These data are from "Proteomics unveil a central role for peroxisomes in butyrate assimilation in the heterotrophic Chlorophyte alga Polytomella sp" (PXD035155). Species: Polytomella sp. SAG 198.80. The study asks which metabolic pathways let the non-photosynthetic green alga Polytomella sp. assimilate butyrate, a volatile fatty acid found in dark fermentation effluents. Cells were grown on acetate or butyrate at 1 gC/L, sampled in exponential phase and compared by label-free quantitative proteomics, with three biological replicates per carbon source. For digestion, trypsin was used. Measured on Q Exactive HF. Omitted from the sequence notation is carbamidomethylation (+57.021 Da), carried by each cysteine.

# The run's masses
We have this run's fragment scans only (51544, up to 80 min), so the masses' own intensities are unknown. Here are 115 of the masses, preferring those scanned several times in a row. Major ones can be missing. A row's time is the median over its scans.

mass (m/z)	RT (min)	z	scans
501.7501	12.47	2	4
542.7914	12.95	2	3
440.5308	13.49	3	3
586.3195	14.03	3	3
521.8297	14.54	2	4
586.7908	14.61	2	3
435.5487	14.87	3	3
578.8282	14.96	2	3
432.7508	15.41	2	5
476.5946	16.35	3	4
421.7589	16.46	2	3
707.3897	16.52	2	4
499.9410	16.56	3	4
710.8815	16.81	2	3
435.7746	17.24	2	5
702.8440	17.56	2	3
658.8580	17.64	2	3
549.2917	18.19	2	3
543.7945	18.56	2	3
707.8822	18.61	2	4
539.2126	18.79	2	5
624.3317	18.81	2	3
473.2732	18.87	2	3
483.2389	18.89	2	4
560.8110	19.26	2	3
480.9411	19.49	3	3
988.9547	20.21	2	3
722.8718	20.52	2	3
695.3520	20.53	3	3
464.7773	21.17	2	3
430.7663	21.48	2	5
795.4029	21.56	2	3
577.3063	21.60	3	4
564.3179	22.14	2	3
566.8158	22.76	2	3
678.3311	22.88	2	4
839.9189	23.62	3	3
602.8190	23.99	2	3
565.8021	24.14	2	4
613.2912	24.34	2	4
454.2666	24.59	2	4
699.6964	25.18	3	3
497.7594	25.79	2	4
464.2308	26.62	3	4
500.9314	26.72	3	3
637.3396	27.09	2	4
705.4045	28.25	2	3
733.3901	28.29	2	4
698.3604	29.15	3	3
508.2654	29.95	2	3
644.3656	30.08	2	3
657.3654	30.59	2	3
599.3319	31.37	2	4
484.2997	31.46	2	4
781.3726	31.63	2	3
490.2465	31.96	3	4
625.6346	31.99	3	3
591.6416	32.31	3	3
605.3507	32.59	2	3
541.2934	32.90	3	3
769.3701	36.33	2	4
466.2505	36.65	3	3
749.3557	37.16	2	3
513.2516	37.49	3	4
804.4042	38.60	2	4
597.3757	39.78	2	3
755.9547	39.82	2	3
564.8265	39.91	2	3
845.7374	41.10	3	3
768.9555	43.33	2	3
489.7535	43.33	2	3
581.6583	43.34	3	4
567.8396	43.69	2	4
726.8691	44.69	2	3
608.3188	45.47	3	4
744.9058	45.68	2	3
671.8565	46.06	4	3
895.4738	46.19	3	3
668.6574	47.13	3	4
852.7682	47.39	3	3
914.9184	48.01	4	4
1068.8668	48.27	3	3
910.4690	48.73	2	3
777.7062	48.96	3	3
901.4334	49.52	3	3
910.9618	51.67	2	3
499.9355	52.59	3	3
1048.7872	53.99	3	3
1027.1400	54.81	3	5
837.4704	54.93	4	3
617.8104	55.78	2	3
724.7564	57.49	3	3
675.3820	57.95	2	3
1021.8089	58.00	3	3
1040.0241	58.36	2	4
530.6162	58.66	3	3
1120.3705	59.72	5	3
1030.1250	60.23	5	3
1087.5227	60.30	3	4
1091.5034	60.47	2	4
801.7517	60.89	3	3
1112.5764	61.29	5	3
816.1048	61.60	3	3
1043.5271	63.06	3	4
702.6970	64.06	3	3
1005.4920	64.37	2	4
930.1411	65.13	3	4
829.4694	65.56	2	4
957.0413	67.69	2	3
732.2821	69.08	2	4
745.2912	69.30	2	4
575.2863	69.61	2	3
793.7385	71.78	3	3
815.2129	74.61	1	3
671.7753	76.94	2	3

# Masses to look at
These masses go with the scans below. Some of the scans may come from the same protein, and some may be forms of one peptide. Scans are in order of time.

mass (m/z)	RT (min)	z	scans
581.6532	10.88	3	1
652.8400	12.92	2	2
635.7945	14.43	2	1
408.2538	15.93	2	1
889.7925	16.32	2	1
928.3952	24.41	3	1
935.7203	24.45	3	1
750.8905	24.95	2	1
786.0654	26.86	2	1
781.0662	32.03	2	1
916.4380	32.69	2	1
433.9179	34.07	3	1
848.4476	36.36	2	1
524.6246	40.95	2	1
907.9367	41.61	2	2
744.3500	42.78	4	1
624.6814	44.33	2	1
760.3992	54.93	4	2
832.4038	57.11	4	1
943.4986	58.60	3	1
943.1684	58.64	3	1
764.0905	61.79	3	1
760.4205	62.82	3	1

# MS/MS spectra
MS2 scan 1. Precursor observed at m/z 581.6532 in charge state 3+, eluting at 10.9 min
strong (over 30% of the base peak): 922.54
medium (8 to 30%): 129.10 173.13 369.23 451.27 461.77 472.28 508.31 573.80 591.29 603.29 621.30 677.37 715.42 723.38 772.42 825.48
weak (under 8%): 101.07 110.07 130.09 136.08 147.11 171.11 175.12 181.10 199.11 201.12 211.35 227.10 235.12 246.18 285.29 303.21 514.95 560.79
Identified fragments: y1+ +K = 147.11; y2+ +V = 246.18; y4+ +PE = 472.28; y7+ +PQK = 825.48; y8+ +P = 922.54; y8++ = 461.77; y13++ = 723.38; y14+++ +P = 514.95; b2+ +TV = 201.12; y1-H2O+ = 129.10; y1-NH3+ = 130.09; a2+ = 173.13; int(PT-CO) = 171.11; int(PT-H2O) = 181.10; int(PT) = 199.11; int(PE) = 227.10; int(PH) = 235.12; int(PPQK) = 451.27; int(PTTSPH) = 621.30; int(PPQKPE) = 677.37; Imm-Q = 101.07; Imm-H = 110.07
What it could be: {"TVPTTSPHPPQKPEVK": "90%"}
From: Methionine synthase reductase (PPAR00522_LOCUS17161, A0A7S0VE18, Polytomella parva)

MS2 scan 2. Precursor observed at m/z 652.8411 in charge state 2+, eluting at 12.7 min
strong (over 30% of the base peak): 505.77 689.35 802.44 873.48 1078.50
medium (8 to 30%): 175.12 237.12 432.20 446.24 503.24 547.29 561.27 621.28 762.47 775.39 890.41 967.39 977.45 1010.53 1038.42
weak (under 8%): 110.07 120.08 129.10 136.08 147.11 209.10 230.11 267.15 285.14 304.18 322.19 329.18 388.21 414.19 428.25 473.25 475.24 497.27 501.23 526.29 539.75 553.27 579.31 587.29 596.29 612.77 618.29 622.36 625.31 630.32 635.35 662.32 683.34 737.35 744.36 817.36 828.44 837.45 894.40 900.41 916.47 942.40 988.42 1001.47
Identified fragments: y1+ +R = 175.12; y4+ +GVD = 446.24; y5+ +D = 561.27; y6+ +K = 689.35; y7+ +I = 802.44; y8+ +A = 873.48; y9+ +H = 1010.53; y9++ = 505.77; y10++ +F = 579.31; b3+ +FFH = 432.20; b4+ +A = 503.24; b8+ = 916.47; y9-NH3++ = 497.27; b3-H2O+ = 414.19; a2+ = 267.15; int(HA) = 209.10; int(FH) = 285.14; int(HAI) = 322.19; int(AIKD) = 428.25; Imm-H = 110.07; Imm-F = 120.08
What it could be: {"FFHAIKDGVDR": "99%"}
From: Starch synthase, chloroplastic/amyloplastic (PPAR00522_LOCUS4721, A0A7S0USV1, Polytomella parva)

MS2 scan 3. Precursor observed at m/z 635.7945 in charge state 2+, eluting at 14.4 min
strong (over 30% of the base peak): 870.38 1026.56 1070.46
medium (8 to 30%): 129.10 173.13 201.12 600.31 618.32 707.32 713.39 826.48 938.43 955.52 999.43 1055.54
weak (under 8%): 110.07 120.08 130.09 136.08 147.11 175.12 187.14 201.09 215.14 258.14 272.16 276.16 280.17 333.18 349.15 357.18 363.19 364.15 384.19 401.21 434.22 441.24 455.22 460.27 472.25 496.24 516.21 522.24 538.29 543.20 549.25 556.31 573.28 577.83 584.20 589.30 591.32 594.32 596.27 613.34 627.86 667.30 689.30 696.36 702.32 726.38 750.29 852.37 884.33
Identified fragments: y1+ +K = 147.11; y2+ +E = 276.16; y3+ +S = 363.19; y4+ +A = 434.22; y5+ +D = 549.25; y7+ +AS = 707.32; y8+ +Y = 870.38; y9+ +E = 999.43; y10+ +A = 1070.46; b2+ +SL = 201.12; b3+ +A = 272.16; b4+ +E = 401.21; y1-H2O+ = 129.10; y1-NH3+ = 130.09; y2-H2O+ = 258.14; y7-H2O+ = 689.30; y8-H2O+ = 852.37; a2+ = 173.13; int(AEY) = 364.15; Imm-Y = 136.08
What it could be: {"SLAEYASDASEK": "99%"}
From: Methionine synthase reductase (PPAR00522_LOCUS17161, A0A7S0VE18, Polytomella parva)
Probably co-isolated: LKAEIIQAPER, charge 2, m/z 634.37; its peaks: y1+ = 175.12; y4+ = 472.25; y5+ = 600.31; y6+ = 713.39; y7+ = 826.48; y8+ = 955.52; y9+ = 1026.56

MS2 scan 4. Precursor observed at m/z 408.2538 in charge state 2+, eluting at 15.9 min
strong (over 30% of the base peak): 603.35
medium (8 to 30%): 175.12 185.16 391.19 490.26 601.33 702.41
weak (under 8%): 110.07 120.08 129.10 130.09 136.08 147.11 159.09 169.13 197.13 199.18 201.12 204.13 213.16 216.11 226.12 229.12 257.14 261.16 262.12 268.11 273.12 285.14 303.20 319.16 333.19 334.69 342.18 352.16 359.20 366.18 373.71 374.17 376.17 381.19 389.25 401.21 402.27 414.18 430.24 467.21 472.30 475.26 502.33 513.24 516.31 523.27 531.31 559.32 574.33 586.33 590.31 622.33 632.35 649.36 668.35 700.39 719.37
Identified fragments: y1+ +R = 175.12; y3+ +TD = 391.19; y4+ +V = 490.26; y5+ +I = 603.35; y6+ +V = 702.41; b2+ +LV = 213.16; y2-NH3+ = 273.12; y3-NH3+ = 374.17; a2+ = 185.16; int(VT) = 201.12
What it could be: {"LVIVTDR": "98%"}
From: Methionine synthase reductase (PPAR00522_LOCUS17161, A0A7S0VE18, Polytomella parva)

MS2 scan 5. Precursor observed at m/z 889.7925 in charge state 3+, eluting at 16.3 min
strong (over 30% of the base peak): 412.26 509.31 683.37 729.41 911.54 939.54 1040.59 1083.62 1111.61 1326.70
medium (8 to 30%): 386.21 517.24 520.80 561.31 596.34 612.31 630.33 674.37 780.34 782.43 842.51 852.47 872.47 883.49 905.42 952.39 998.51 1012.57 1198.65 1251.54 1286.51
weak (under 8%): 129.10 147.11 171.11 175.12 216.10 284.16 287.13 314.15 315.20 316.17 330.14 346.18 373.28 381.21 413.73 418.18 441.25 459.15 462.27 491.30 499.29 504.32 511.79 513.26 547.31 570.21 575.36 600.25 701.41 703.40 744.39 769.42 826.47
Identified fragments: y1+ +K = 147.11; y3+ +PA = 315.20; y4+ +P = 412.26; y5+ +P = 509.31; y6+ +S = 596.34; y7+ +S = 683.37; y8+ +V = 782.43; y9+ +T = 883.49; y10+ +D = 998.51; b2+ +VA = 171.11; b5+ +FSR = 561.31; b7+ +PA = 729.41; b8+ +P = 826.47; b8++ = 413.73; b9+ +I = 939.54; b10+ +T = 1040.59; b10++ = 520.80; b11+ +A = 1111.61; b12+ +S = 1198.65; b13+ +Q = 1326.70; y1-H2O+ = 129.10; b10-H2O++ = 511.79; b11-H2O++ = 547.31; a7+ = 701.41; a9+ = 911.54; int(SQ) = 216.10; int(ASQ) = 287.13; int(SQN) = 330.14
What it could be: {"VAFSRPAPITASQNNNDTVSSPPPAK with an M+1 precursor": "85%", "VAFSRPAPITASQNNN(+0.98)DTVSSPPPAK": "5%"}
A deamidated peptide is hard to tell from a heavier isotope of the unmodified one.
From: Methionine synthase reductase (PPAR00522_LOCUS17161, A0A7S0VE18, Polytomella parva)

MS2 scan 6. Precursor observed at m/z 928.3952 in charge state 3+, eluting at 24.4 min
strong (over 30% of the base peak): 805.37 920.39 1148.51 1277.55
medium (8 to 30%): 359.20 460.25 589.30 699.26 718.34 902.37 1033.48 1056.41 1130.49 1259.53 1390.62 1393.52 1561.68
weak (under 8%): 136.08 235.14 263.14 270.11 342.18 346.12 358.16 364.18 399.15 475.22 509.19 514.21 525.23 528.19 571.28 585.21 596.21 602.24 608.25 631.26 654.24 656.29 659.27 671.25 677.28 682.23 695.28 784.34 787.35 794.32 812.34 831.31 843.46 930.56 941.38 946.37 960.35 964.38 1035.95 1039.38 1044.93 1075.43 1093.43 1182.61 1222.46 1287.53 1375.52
Identified fragments: y3+ +PSR = 359.20; y4+ +T = 460.25; y5+ +E = 589.30; y6+ +E = 718.34; y7+ +S = 805.37; y8+ +D = 920.39; y9+ +L = 1033.48; y10+ +D = 1148.51; y11+ +E = 1277.55; y12+ +I = 1390.62; y14+ +GN = 1561.68; y19++ = 1044.93; b2+ +VY = 263.14; b3+ +T = 364.18; b5+ +ED = 608.25; b6+ +S = 695.28; b9+ +PGD = 964.38; b10+ +E = 1093.43; b11+ +E = 1222.46; b13+ +GN = 1393.52; y3-NH3+ = 342.18; y5-H2O+ = 571.28; y7-H2O+ = 787.35; y8-H2O+ = 902.37; y10-H2O+ = 1130.49; y11-H2O+ = 1259.53; y19-H2O++ = 1035.95; b4-H2O+ = 475.22; b6-H2O+ = 677.28; b9-H2O+ = 946.37; b10-H2O+ = 1075.43; b13-H2O+ = 1375.52; a2+ = 235.14; int(PGD) = 270.11; int(TED) = 346.12; int(IED) = 358.16; int(PGDE) = 399.15; int(YTED) = 509.19; int(PGDEE) = 528.19; int(PGDEEG) = 585.21; Imm-Y = 136.08
What it could be: {"VYTEDSPGDEEGNIEDLDSEETPSR": "99%"}
From: Starch synthase, chloroplastic/amyloplastic (PPAR00522_LOCUS4721, A0A7S0USV1, Polytomella parva)

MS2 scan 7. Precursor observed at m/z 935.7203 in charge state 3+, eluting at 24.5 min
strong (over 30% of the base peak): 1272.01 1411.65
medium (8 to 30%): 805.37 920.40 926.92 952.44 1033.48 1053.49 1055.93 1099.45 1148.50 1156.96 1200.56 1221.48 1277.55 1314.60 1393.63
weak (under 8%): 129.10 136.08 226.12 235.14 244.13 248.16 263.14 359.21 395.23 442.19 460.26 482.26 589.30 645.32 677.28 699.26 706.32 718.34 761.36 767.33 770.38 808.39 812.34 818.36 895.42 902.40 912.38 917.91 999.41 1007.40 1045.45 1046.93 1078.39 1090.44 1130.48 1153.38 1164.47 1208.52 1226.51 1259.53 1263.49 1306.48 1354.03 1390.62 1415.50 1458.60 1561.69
Against scan 6, this peptide measures about 21.98 Da heavier. Recurring here: scan 6's y6+, y7+, y8+, y9+, y10+, y11+, y12+ and y14+. Moved by the same mass, divided by the ion's charge: that scan's y19++ to 1055.93.
Identified fragments: y3+ +PSR = 359.21; y4+ +T = 460.26; y5+ +E = 589.30; y6+ +E = 718.34; y7+ +S = 805.37; y8+ +D = 920.40; y9+ +L = 1033.48; y10+ +D = 1148.50; y11+ +E = 1277.55; y12+ +I = 1390.62; y14+ +GN = 1561.69; y18++ = 1007.40; y19++ +P = 1055.93; y20++ +S = 1099.45; y21++ +D = 1156.96; y22++ +E = 1221.48; y23++ +T = 1272.01; b2+ +VY = 263.14; y8-H2O+ = 902.40; y11-H2O+ = 1259.53; y19-H2O++ = 1046.93; y20-H2O++ = 1090.44; y23-NH3++ = 1263.49; b6-H2O+ = 677.28; a2+ = 235.14; Imm-Y = 136.08
What it could be: {"VYTEDSPGDEEGNIEDLDSEETPSR and a sodium ion in place of a proton (+21.982 Da), position not fixed by the fragments": "90%"}
From: Starch synthase, chloroplastic/amyloplastic (PPAR00522_LOCUS4721, A0A7S0USV1, Polytomella parva)

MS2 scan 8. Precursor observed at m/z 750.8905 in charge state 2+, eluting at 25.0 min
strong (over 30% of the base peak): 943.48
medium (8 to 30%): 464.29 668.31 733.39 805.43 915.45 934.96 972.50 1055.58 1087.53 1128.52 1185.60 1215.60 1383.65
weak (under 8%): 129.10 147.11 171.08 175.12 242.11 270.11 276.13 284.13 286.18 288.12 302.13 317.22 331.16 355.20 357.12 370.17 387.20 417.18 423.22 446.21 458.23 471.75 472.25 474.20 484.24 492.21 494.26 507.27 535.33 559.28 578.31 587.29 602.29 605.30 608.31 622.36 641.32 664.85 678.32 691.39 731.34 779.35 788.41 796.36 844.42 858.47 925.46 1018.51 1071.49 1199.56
Identified fragments: y1+ +R = 175.12; y4+ +FQG = 507.27; y5+ +A = 578.31; y6+ +I = 691.39; y7+ +N = 805.43; y8++ +H = 471.75; y9+ +I = 1055.58; y10+ +C = 1215.60; y10++ = 608.31; y11++ +L = 664.85; b3+ +TAL = 286.18; b4+ +C = 446.21; b5+ +I = 559.28; y7-NH3+ = 788.41; y8-NH3+ = 925.46
What it could be: {"TALCIHNIAFQGR": "99%"}
From: Starch synthase, chloroplastic/amyloplastic (PPAR00522_LOCUS4721, A0A7S0USV1, Polytomella parva)

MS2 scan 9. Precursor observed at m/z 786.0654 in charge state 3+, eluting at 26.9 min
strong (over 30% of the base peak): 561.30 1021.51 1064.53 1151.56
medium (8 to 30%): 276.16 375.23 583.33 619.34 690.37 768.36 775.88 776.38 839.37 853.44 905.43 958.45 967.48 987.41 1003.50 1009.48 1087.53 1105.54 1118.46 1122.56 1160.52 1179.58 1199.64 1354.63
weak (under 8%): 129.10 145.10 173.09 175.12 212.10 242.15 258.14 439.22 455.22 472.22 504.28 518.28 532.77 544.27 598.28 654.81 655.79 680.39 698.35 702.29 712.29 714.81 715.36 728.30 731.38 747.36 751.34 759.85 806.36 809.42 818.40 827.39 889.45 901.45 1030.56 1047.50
Identified fragments: y1+ +R = 175.12; y2+ +T = 276.16; y4+ +EI = 518.28; y5+ +T = 619.34; y6+ +A = 690.37; y7+ +Y = 853.44; y8+ +N = 967.48; y9+ +P = 1064.53; y9++ = 532.77; y10+ +S = 1151.56; b3+ +SGI = 258.14; b8+ = 806.36; b9+ +V = 905.43; b11+ +VT = 1105.54; y9-NH3+ = 1047.50; b11-H2O+ = 1087.53; b11-H2O++ = 544.27; int(AT-CO) = 145.10; int(AT) = 173.09; int(PN) = 212.10
What it could be: {"SGIM(+15.99)SADKVVTVSPNYATEITR with an M+1 precursor": "99%"}
From: Starch synthase, chloroplastic/amyloplastic (PPAR00522_LOCUS4721, A0A7S0USV1, Polytomella parva)

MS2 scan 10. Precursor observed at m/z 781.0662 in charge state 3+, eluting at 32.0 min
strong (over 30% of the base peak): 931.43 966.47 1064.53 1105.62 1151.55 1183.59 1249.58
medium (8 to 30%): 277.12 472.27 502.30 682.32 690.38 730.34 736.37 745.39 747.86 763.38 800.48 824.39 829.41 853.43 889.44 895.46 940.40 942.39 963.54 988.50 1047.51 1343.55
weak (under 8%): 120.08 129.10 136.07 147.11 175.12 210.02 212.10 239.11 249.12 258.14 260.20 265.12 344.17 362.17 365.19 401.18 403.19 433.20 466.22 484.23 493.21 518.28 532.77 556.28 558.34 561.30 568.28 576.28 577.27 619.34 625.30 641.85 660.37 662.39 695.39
Identified fragments: y1+ +R = 175.12; y4+ +EIT = 518.28; y5+ +T = 619.34; y6+ +A = 690.38; y7+ +Y = 853.43; y9+ +PN = 1064.53; y9++ = 532.77; y10+ +S = 1151.55; y10++ = 576.28; b3+ +SGI = 258.14; b9+ = 889.44; b10+ +V = 988.50; y9-NH3+ = 1047.51; Imm-Y = 136.07
What it could be: {"SGIMSADKVVTVSPNYATEITR with an M+2 precursor": "90%"}
From: Starch synthase, chloroplastic/amyloplastic (PPAR00522_LOCUS4721, A0A7S0USV1, Polytomella parva)

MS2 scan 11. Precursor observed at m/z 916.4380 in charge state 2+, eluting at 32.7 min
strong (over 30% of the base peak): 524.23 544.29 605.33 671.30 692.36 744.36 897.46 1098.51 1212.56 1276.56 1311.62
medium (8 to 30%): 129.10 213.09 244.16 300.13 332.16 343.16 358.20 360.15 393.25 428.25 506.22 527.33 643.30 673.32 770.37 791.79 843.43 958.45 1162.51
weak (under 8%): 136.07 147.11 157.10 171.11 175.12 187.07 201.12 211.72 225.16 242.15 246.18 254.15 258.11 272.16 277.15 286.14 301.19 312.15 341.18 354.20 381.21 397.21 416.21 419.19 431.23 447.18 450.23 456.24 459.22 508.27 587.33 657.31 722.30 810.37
Identified fragments: y1+ +K = 147.11; y2+ +P = 244.16; y3+ +N = 358.20; y4+ +W = 544.29; y5+ +E = 673.32; y6+ +A = 744.36; y7+ +V = 843.43; y8+ +D = 958.45; y10+ +GM(+15.99) = 1162.51; y11+ +N = 1276.56; b2+ +GV = 157.10; b3+ +E = 286.14; b4+ +G = 343.16; b5+ +I = 456.24; y3-NH3+ = 341.18; y10-CH4SO+ = 1098.51; y11-CH4SO+ = 1212.56; y12-CH4SO+ = 1311.62; a2+ = 129.10; a5+ = 428.25
What it could be: {"GVEGIVNGM(+15.99)DVAEWNPK with an M+1 precursor": "99%"}
From: Starch synthase, chloroplastic/amyloplastic (PPAR00522_LOCUS4721, A0A7S0USV1, Polytomella parva)

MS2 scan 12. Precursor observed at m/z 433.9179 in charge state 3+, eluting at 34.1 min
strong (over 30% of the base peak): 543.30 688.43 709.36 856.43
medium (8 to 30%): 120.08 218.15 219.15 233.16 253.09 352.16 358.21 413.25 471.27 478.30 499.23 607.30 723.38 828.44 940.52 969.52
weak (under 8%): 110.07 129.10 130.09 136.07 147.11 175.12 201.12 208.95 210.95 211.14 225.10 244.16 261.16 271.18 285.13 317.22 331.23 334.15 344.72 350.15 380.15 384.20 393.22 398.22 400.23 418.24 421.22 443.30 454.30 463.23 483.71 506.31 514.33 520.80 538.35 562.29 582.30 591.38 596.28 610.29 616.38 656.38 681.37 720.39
Identified fragments: y1+ +K = 147.11; y2+ +A = 218.15; y3+ +L = 331.23; y4+ +F = 478.30; y5+ +L = 591.38; y6+ +P = 688.43; y6++ = 344.72; y7++ +H = 413.25; y8+ +D = 940.52; b2+ +IF = 261.16; b6+ = 709.36; b8+ +LF = 969.52; y1-H2O+ = 129.10; y1-NH3+ = 130.09; y2-NH3+ = 201.12; a2+ = 233.16; a6+ = 681.37; int(PL) = 211.14; int(DH-CO) = 225.10; int(DH) = 253.09; int(DHP) = 350.15; int(VDH) = 352.16; int(PLF) = 358.21; int(DHPL) = 463.23; int(FVDH) = 499.23; Imm-H = 110.07; Imm-F = 120.08
What it could be: {"IFVDHPLFLAK": "99%"}
From: Starch synthase, chloroplastic/amyloplastic (PPAR00522_LOCUS4721, A0A7S0USV1, Polytomella parva)

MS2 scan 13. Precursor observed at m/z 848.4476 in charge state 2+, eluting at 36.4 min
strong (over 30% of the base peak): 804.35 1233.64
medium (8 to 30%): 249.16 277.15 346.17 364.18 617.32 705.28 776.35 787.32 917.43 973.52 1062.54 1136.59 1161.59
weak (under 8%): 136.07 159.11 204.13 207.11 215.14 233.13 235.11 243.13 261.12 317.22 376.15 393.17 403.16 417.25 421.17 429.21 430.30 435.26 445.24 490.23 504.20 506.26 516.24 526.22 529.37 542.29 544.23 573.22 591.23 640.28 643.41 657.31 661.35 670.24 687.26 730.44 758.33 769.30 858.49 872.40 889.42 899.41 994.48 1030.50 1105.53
Identified fragments: y2+ +GK = 204.13; y3+ +L = 317.22; y4+ +I = 430.30; y5+ +V = 529.37; y6+ +N = 643.41; y7+ +S = 730.44; y8+ +Q = 858.49; y9+ +D = 973.52; y10+ +Y = 1136.59; y11+ +P = 1233.64; y11++ = 617.32; b2+ +YL = 277.15; b3+ +S = 364.18; b3-H2O+ = 346.17; b4-H2O+ = 445.24; b5-H2O+ = 542.29; a2+ = 249.16; int(PY-CO) = 233.13; int(PY) = 261.12; int(PYD) = 376.15; int(QSNV) = 429.21; int(PYDQ) = 504.20; int(PYDQSN) = 705.28; Imm-Y = 136.07
What it could be: {"YLSVPYDQSNVILGK": "99%"}
From: Starch synthase, chloroplastic/amyloplastic (PPAR00522_LOCUS4721, A0A7S0USV1, Polytomella parva)

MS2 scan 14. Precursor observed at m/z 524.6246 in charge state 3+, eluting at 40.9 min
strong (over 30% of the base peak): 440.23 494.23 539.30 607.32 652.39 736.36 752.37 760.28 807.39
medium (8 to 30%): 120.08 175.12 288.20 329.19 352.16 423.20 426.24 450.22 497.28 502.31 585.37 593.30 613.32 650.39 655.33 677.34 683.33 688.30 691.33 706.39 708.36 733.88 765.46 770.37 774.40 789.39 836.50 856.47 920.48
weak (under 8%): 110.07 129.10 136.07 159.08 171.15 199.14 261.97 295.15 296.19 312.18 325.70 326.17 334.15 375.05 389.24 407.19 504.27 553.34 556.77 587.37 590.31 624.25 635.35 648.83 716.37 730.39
Identified fragments: y1+ +R = 175.12; y3+ +QH = 440.23; y4+ +V = 539.30; y5+ +L = 652.39; y6+ +L = 765.46; y7+ +A = 836.50; b3+ +DVH = 352.16; b4+ +A = 423.20; b5+ +A = 494.23; b6+ +L = 607.32; b7+ +E = 736.36; b8+ +A = 807.39; b9+ +L = 920.48; y2-NH3+ = 295.15; y5-NH3+ = 635.35; b3-H2O+ = 334.15; b8-H2O+ = 789.39; Imm-H = 110.07
What it could be: {"DVHAALEALLVQHR": "99%"}
From: Methionine synthase reductase (PPAR00522_LOCUS17161, A0A7S0VE18, Polytomella parva)

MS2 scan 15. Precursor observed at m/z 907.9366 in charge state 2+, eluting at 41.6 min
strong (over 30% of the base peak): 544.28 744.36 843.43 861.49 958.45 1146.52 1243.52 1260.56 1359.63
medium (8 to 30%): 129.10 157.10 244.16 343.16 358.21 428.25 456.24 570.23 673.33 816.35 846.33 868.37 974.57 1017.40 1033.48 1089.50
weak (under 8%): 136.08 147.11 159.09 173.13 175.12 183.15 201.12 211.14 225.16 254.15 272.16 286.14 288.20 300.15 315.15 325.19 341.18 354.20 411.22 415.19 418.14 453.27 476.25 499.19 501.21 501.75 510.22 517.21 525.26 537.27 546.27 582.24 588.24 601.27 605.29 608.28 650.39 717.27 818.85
Identified fragments: y1+ +K = 147.11; y2+ +P = 244.16; y3+ +N = 358.21; y4+ +W = 544.28; y5+ +E = 673.33; y6+ +A = 744.36; y7+ +V = 843.43; y8+ +D = 958.45; y9+ +M = 1089.50; y10+ +G = 1146.52; y11+ +N = 1260.56; y12+ +V = 1359.63; b2+ +GV = 157.10; b3+ +E = 286.14; b4+ +G = 343.16; b5+ +I = 456.24; y3-NH3+ = 341.18; y11-NH3+ = 1243.52; a2+ = 129.10; a5+ = 428.25; int(EGI) = 300.15; int(NGMD) = 418.14; int(AEWN) = 501.21; Imm-W = 159.09
What it could be: {"GVEGIVNGMDVAEWNPK": "99%"}
From: Starch synthase, chloroplastic/amyloplastic (PPAR00522_LOCUS4721, A0A7S0USV1, Polytomella parva)

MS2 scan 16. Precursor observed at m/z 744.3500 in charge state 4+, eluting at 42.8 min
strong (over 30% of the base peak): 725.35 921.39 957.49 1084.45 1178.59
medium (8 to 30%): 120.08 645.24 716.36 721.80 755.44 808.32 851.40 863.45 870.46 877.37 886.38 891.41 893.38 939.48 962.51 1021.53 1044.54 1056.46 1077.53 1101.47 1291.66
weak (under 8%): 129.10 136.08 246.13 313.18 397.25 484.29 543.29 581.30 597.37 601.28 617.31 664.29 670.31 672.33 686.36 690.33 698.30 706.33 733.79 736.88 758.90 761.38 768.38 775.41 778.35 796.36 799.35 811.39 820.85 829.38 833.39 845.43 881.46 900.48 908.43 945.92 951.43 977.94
Identified fragments: y3+ +HLK = 397.25; y4+ +S = 484.29; y5+ +L = 597.37; y7+ +GT = 755.44; y8+ +D = 870.46; y9+ +S = 957.49; b5+ = 645.24; b6+ +Y = 808.32; b7+ +L = 921.39; b8+ +Y = 1084.45; b10++ +KD = 664.29; b11++ +D = 721.80; b12++ +L = 778.35; b14++ +ES = 886.38; y1-H2O+ = 129.10; y9-H2O+ = 939.48; b14-H2O++ = 877.37; b18-H2O++ = 1101.47; a8+ = 1056.46; Imm-F = 120.08; Imm-Y = 136.08
What it could be: {"REDEDYLYKDDLESFVSDGTLSHLK": "99%"}
From: Methionine synthase reductase (PPAR00522_LOCUS17161, A0A7S0VE18, Polytomella parva)

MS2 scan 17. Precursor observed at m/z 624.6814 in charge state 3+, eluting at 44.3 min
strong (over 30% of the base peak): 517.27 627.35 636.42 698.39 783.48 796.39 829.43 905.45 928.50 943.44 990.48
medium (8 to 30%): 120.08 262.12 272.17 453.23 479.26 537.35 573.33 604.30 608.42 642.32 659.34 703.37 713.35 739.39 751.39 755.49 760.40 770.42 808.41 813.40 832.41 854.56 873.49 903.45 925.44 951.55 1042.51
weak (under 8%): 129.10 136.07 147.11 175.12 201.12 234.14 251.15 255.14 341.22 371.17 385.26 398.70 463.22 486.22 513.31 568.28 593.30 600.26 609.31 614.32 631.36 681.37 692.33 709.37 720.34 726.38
Identified fragments: y1+ +K = 147.11; y2+ +S = 234.14; y4+ +PW = 517.27; y5+ +S = 604.30; y6+ +V = 703.37; y7+ +E = 832.41; y8+ +A = 903.45; y9+ +S = 990.48; b5+ = 537.35; b6+ +V = 636.42; b7+ +F = 783.48; y1-H2O+ = 129.10; y12-H2O++ = 659.34; b3-H2O++ = 175.12; a7+ = 755.49; int(SPW) = 371.17; Imm-F = 120.08
What it could be: {"RPLGIVFVSAEVSPWSK": "99%"}
From: Starch synthase, chloroplastic/amyloplastic (PPAR00522_LOCUS4721, A0A7S0USV1, Polytomella parva)

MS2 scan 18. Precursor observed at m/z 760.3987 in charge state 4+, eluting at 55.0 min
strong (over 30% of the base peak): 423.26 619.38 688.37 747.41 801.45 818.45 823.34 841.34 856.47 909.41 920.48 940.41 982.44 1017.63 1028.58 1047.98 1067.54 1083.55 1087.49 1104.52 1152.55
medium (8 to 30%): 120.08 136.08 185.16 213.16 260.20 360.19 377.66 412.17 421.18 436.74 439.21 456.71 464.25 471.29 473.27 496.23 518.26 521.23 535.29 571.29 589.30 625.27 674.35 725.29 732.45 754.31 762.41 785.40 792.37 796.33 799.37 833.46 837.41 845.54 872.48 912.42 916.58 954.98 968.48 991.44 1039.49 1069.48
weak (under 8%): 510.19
Identified fragments: y2+ +LK = 260.20; y3+ +Y = 423.26; y5+ +PV = 619.38; y6+ +L = 732.45; y7+ +L = 845.54; y8+ +A = 916.58; y9+ +T = 1017.63; b2+ +VL = 213.16; b8+ = 837.41; b11+ +ESV = 1152.55; a2+ = 185.16; int(PVY) = 360.19; int(PFGH) = 439.21; int(LPVY) = 473.27; int(WHTA) = 496.23; int(PFGHGE) = 625.27; Imm-F = 120.08; Imm-Y = 136.08
What it could be: {"VLPFGHGEESVFVANDWHTALLPVYLK": "90%"}
From: Starch synthase, chloroplastic/amyloplastic (PPAR00522_LOCUS4721, A0A7S0USV1, Polytomella parva)

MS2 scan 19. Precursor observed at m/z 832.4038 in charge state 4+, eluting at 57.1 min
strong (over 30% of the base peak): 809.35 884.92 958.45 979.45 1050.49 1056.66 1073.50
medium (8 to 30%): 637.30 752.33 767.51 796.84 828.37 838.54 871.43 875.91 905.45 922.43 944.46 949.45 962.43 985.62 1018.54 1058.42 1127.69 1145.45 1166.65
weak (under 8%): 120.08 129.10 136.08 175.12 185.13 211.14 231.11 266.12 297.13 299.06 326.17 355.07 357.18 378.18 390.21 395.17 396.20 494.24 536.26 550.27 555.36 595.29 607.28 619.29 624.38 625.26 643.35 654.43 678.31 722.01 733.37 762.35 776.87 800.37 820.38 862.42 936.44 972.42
Identified fragments: y1+ +R = 175.12; y4+ +NFN = 550.27; y5+ +S = 637.30; y6+ +D = 752.33; y7+ +G = 809.35; y8+ +L = 922.43; y9+ +G = 979.45; y10+ +A = 1050.49; b2+ +HQ = 266.12; b3+ +E = 395.17; b4+ +V = 494.24; b5+ +T = 595.29; b10+ = 1058.42; b11+ +S = 1145.45; b16++ = 828.37; b17++ +L = 884.92; b18++ +F = 958.45; b20+++ +FT = 722.01; y5-H2O+ = 619.29; y9-NH3+ = 962.43; b17-H2O++ = 875.91; b18-H2O++ = 949.45; b20-H2O++ = 1073.50; int(LA) = 185.13; int(PL) = 211.14; int(PLD) = 326.17; int(QEV) = 357.18; Imm-F = 120.08
What it could be: {"HQEVTSDSSSSKPLDGLFFTLAGLGDSNFNR": "99%"}
From: Methionine synthase reductase (PPAR00522_LOCUS17161, A0A7S0VE18, Polytomella parva)

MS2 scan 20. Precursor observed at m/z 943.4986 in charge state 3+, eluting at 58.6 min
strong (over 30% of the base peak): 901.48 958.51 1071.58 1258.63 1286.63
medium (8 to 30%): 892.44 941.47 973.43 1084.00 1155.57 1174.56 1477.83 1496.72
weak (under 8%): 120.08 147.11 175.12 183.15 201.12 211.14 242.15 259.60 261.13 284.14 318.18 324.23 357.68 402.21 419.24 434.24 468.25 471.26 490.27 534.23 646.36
Identified fragments: y1+ +R = 175.12; y3+ +PF = 419.24; y4+ +A = 490.27; y6+ +GV = 646.36; y9+ +PGT = 901.48; y10+ +G = 958.51; y11+ +I = 1071.58; b9+ = 973.43; b12+ +LSI = 1286.63; y3-NH3+ = 402.21; y10-NH3+ = 941.47; a12+ = 1258.63; int(IP-CO) = 183.15; int(LS) = 201.12; int(IP) = 211.14; int(IM(+15.99)) = 261.13; int(PIIM(+15.99)) = 471.26; Imm-F = 120.08
What it could be: {"GGDFRVPEDLSIPIIM(+15.99)IGPGTGVAPFR with an M+1 precursor": "85%", "something unlisted": "15%"}
From: Methionine synthase reductase (PPAR00522_LOCUS17161, A0A7S0VE18, Polytomella parva)

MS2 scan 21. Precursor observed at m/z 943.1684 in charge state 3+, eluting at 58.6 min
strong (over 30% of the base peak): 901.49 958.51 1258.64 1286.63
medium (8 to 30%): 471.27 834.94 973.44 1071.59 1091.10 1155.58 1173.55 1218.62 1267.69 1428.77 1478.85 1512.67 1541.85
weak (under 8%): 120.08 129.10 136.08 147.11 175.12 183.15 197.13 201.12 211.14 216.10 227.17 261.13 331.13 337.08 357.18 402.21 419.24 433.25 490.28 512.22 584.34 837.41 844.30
Identified fragments: y1+ +R = 175.12; y3+ +PF = 419.24; y4+ +A = 490.28; y9+ = 901.49; y10+ +G = 958.51; y11+ +I = 1071.59; y12+ +M(+15.99) = 1218.62; y15+ +PII = 1541.85; b9+ = 973.44; b11+ +LS = 1173.55; b12+ +I = 1286.63; y3-NH3+ = 402.21; a12+ = 1258.64; int(IP-CO) = 183.15; int(VP) = 197.13; int(LS) = 201.12; int(IP) = 211.14; int(GTG) = 216.10; int(II) = 227.17; int(IM(+15.99)) = 261.13; int(PIIM(+15.99)I) = 584.34; Imm-F = 120.08
What it could be: {"GGDFRVPEDLSIPIIM(+15.99)IGPGTGVAPFR": "90%"}
From: Methionine synthase reductase (PPAR00522_LOCUS17161, A0A7S0VE18, Polytomella parva)

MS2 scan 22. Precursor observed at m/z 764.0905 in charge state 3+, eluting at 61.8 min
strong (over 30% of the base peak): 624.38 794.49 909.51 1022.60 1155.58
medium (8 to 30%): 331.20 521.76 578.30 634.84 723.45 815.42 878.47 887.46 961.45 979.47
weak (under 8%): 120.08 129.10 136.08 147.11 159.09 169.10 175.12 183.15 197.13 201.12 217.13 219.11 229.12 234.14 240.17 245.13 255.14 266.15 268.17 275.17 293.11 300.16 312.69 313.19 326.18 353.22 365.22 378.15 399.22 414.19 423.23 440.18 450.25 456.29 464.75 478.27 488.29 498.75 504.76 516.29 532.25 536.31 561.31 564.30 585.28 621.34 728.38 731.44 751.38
Identified fragments: y1+ +R = 175.12; y4+ +LAP = 456.29; y6+ +PA = 624.38; y6++ = 312.69; y7+ +V = 723.45; y8+ +A = 794.49; y9+ +D = 909.51; y10+ +I = 1022.60; b2+ +FP = 245.13; b9++ = 521.76; b10+ +L = 1155.58; b10++ = 578.30; b11++ +I = 634.84; y2-NH3+ = 255.14; y3-NH3+ = 326.18; a2+ = 217.13; int(PA) = 169.10; int(VP) = 197.13; int(LD-CO) = 201.12; int(LD) = 229.12; int(AVP) = 268.17; int(IDA) = 300.16; int(PALA) = 353.22; int(IDAV) = 399.22; int(PPLD) = 423.23; int(PPLDL) = 536.31; Imm-F = 120.08
What it could be: {"FPSCKPPLDLIIDAVPALAPR": "99%"}
From: Methionine synthase reductase (PPAR00522_LOCUS17161, A0A7S0VE18, Polytomella parva)

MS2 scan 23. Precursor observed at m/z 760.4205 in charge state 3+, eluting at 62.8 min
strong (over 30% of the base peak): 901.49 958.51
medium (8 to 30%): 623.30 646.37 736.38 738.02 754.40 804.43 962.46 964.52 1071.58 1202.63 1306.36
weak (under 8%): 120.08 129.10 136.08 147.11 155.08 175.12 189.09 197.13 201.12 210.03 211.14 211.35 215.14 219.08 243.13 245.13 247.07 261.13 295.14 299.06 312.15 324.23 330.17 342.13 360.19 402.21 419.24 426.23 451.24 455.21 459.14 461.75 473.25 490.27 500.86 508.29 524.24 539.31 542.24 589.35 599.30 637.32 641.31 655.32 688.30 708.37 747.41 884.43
Relative to scan 21, this peptide measures about 548.24 Da lighter. Shared peaks include scan 21's y1+, y3+, y4+, y9+, y10+ and y11+.
Identified fragments: y1+ +R = 175.12; y3+ +PF = 419.24; y4+ +A = 490.27; y5+ +V = 589.35; y6+ +G = 646.37; y7+ +T = 747.41; y8+ +G = 804.43; y9+ +P = 901.49; y9++ = 451.24; y10+ +G = 958.51; y11+ +I = 1071.58; y12+ +M = 1202.63; b2+ +VP = 197.13; b6+ = 641.31; b7+ +I = 754.40; b9+ +PI = 964.52; y3-NH3+ = 402.21; y4-NH3+ = 473.25; b6-H2O+ = 623.30; b7-H2O+ = 736.38; int(GP) = 155.08; int(LS) = 201.12; int(IP) = 211.14; int(IM) = 245.13; int(IPI) = 324.23; int(PED) = 342.13; int(PEDL) = 455.21; int(PEDLS) = 542.24; int(PEDLSI) = 655.32; Imm-F = 120.08
What it could be: {"VPEDLSIPIIMIGPGTGVAPFR": "99%"}
From: Methionine synthase reductase (PPAR00522_LOCUS17161, A0A7S0VE18, Polytomella parva)

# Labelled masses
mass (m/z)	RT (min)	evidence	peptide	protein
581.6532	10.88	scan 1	TVPTTSPHPPQKPEVK	Methionine synthase reductase (A0A7S0VE18)
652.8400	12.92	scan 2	FFHAIKDGVDR	Starch synthase, chloroplastic/amyloplastic (A0A7S0USV1)
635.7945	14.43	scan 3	SLAEYASDASEK	Methionine synthase reductase (A0A7S0VE18)
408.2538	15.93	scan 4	LVIVTDR	Methionine synthase reductase (A0A7S0VE18)
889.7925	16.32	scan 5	VAFSRPAPITASQNNNDTVSSPPPAK with an M+1 precursor	Methionine synthase reductase (A0A7S0VE18)
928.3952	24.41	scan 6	VYTEDSPGDEEGNIEDLDSEETPSR	Starch synthase, chloroplastic/amyloplastic (A0A7S0USV1)
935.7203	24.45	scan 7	VYTEDSPGDEEGNIEDLDSEETPSR with a sodium ion in place of a proton (+21.982 Da); the site is not settled	Starch synthase, chloroplastic/amyloplastic (A0A7S0USV1)
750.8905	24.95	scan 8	TALCIHNIAFQGR	Starch synthase, chloroplastic/amyloplastic (A0A7S0USV1)
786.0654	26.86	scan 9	SGIM(+15.99)SADKVVTVSPNYATEITR with an M+1 precursor	Starch synthase, chloroplastic/amyloplastic (A0A7S0USV1)
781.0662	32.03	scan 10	SGIMSADKVVTVSPNYATEITR with an M+2 precursor	Starch synthase, chloroplastic/amyloplastic (A0A7S0USV1)
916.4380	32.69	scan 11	GVEGIVNGM(+15.99)DVAEWNPK with an M+1 precursor	Starch synthase, chloroplastic/amyloplastic (A0A7S0USV1)
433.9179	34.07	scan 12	IFVDHPLFLAK	Starch synthase, chloroplastic/amyloplastic (A0A7S0USV1)
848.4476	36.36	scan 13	YLSVPYDQSNVILGK	Starch synthase, chloroplastic/amyloplastic (A0A7S0USV1)
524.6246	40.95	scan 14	DVHAALEALLVQHR	Methionine synthase reductase (A0A7S0VE18)
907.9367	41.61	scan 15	GVEGIVNGMDVAEWNPK	Starch synthase, chloroplastic/amyloplastic (A0A7S0USV1)
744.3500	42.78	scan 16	REDEDYLYKDDLESFVSDGTLSHLK	Methionine synthase reductase (A0A7S0VE18)
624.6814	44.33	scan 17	RPLGIVFVSAEVSPWSK	Starch synthase, chloroplastic/amyloplastic (A0A7S0USV1)
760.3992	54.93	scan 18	VLPFGHGEESVFVANDWHTALLPVYLK	Starch synthase, chloroplastic/amyloplastic (A0A7S0USV1)
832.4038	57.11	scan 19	HQEVTSDSSSSKPLDGLFFTLAGLGDSNFNR	Methionine synthase reductase (A0A7S0VE18)
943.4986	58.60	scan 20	GGDFRVPEDLSIPIIM(+15.99)IGPGTGVAPFR with an M+1 precursor	Methionine synthase reductase (A0A7S0VE18)
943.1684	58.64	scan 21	GGDFRVPEDLSIPIIM(+15.99)IGPGTGVAPFR	Methionine synthase reductase (A0A7S0VE18)
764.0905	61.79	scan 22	FPSCKPPLDLIIDAVPALAPR	Methionine synthase reductase (A0A7S0VE18)
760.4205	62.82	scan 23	VPEDLSIPIIMIGPGTGVAPFR	Methionine synthase reductase (A0A7S0VE18)

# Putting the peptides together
- Scans 1, 3, 4, 5, 14, 16, 19, 20, 21, 22 and 23: 10 peptides of Methionine synthase reductase (PPAR00522_LOCUS17161, A0A7S0VE18, Polytomella parva). These scans cover residues 187-217, 276-291, 387-393, 559-570, 605-625, 706-732, 768-818 and 855-868 of its 894 residues.
- Scans 2, 6, 7, 8, 9, 10, 11, 12, 13, 15, 17 and 18: 9 peptides of Starch synthase, chloroplastic/amyloplastic (PPAR00522_LOCUS4721, A0A7S0USV1, Polytomella parva). These scans cover residues 100-116, 167-188, 226-252, 266-278, 306-330, 340-361, 377-393 and 397-411 of its 500 residues.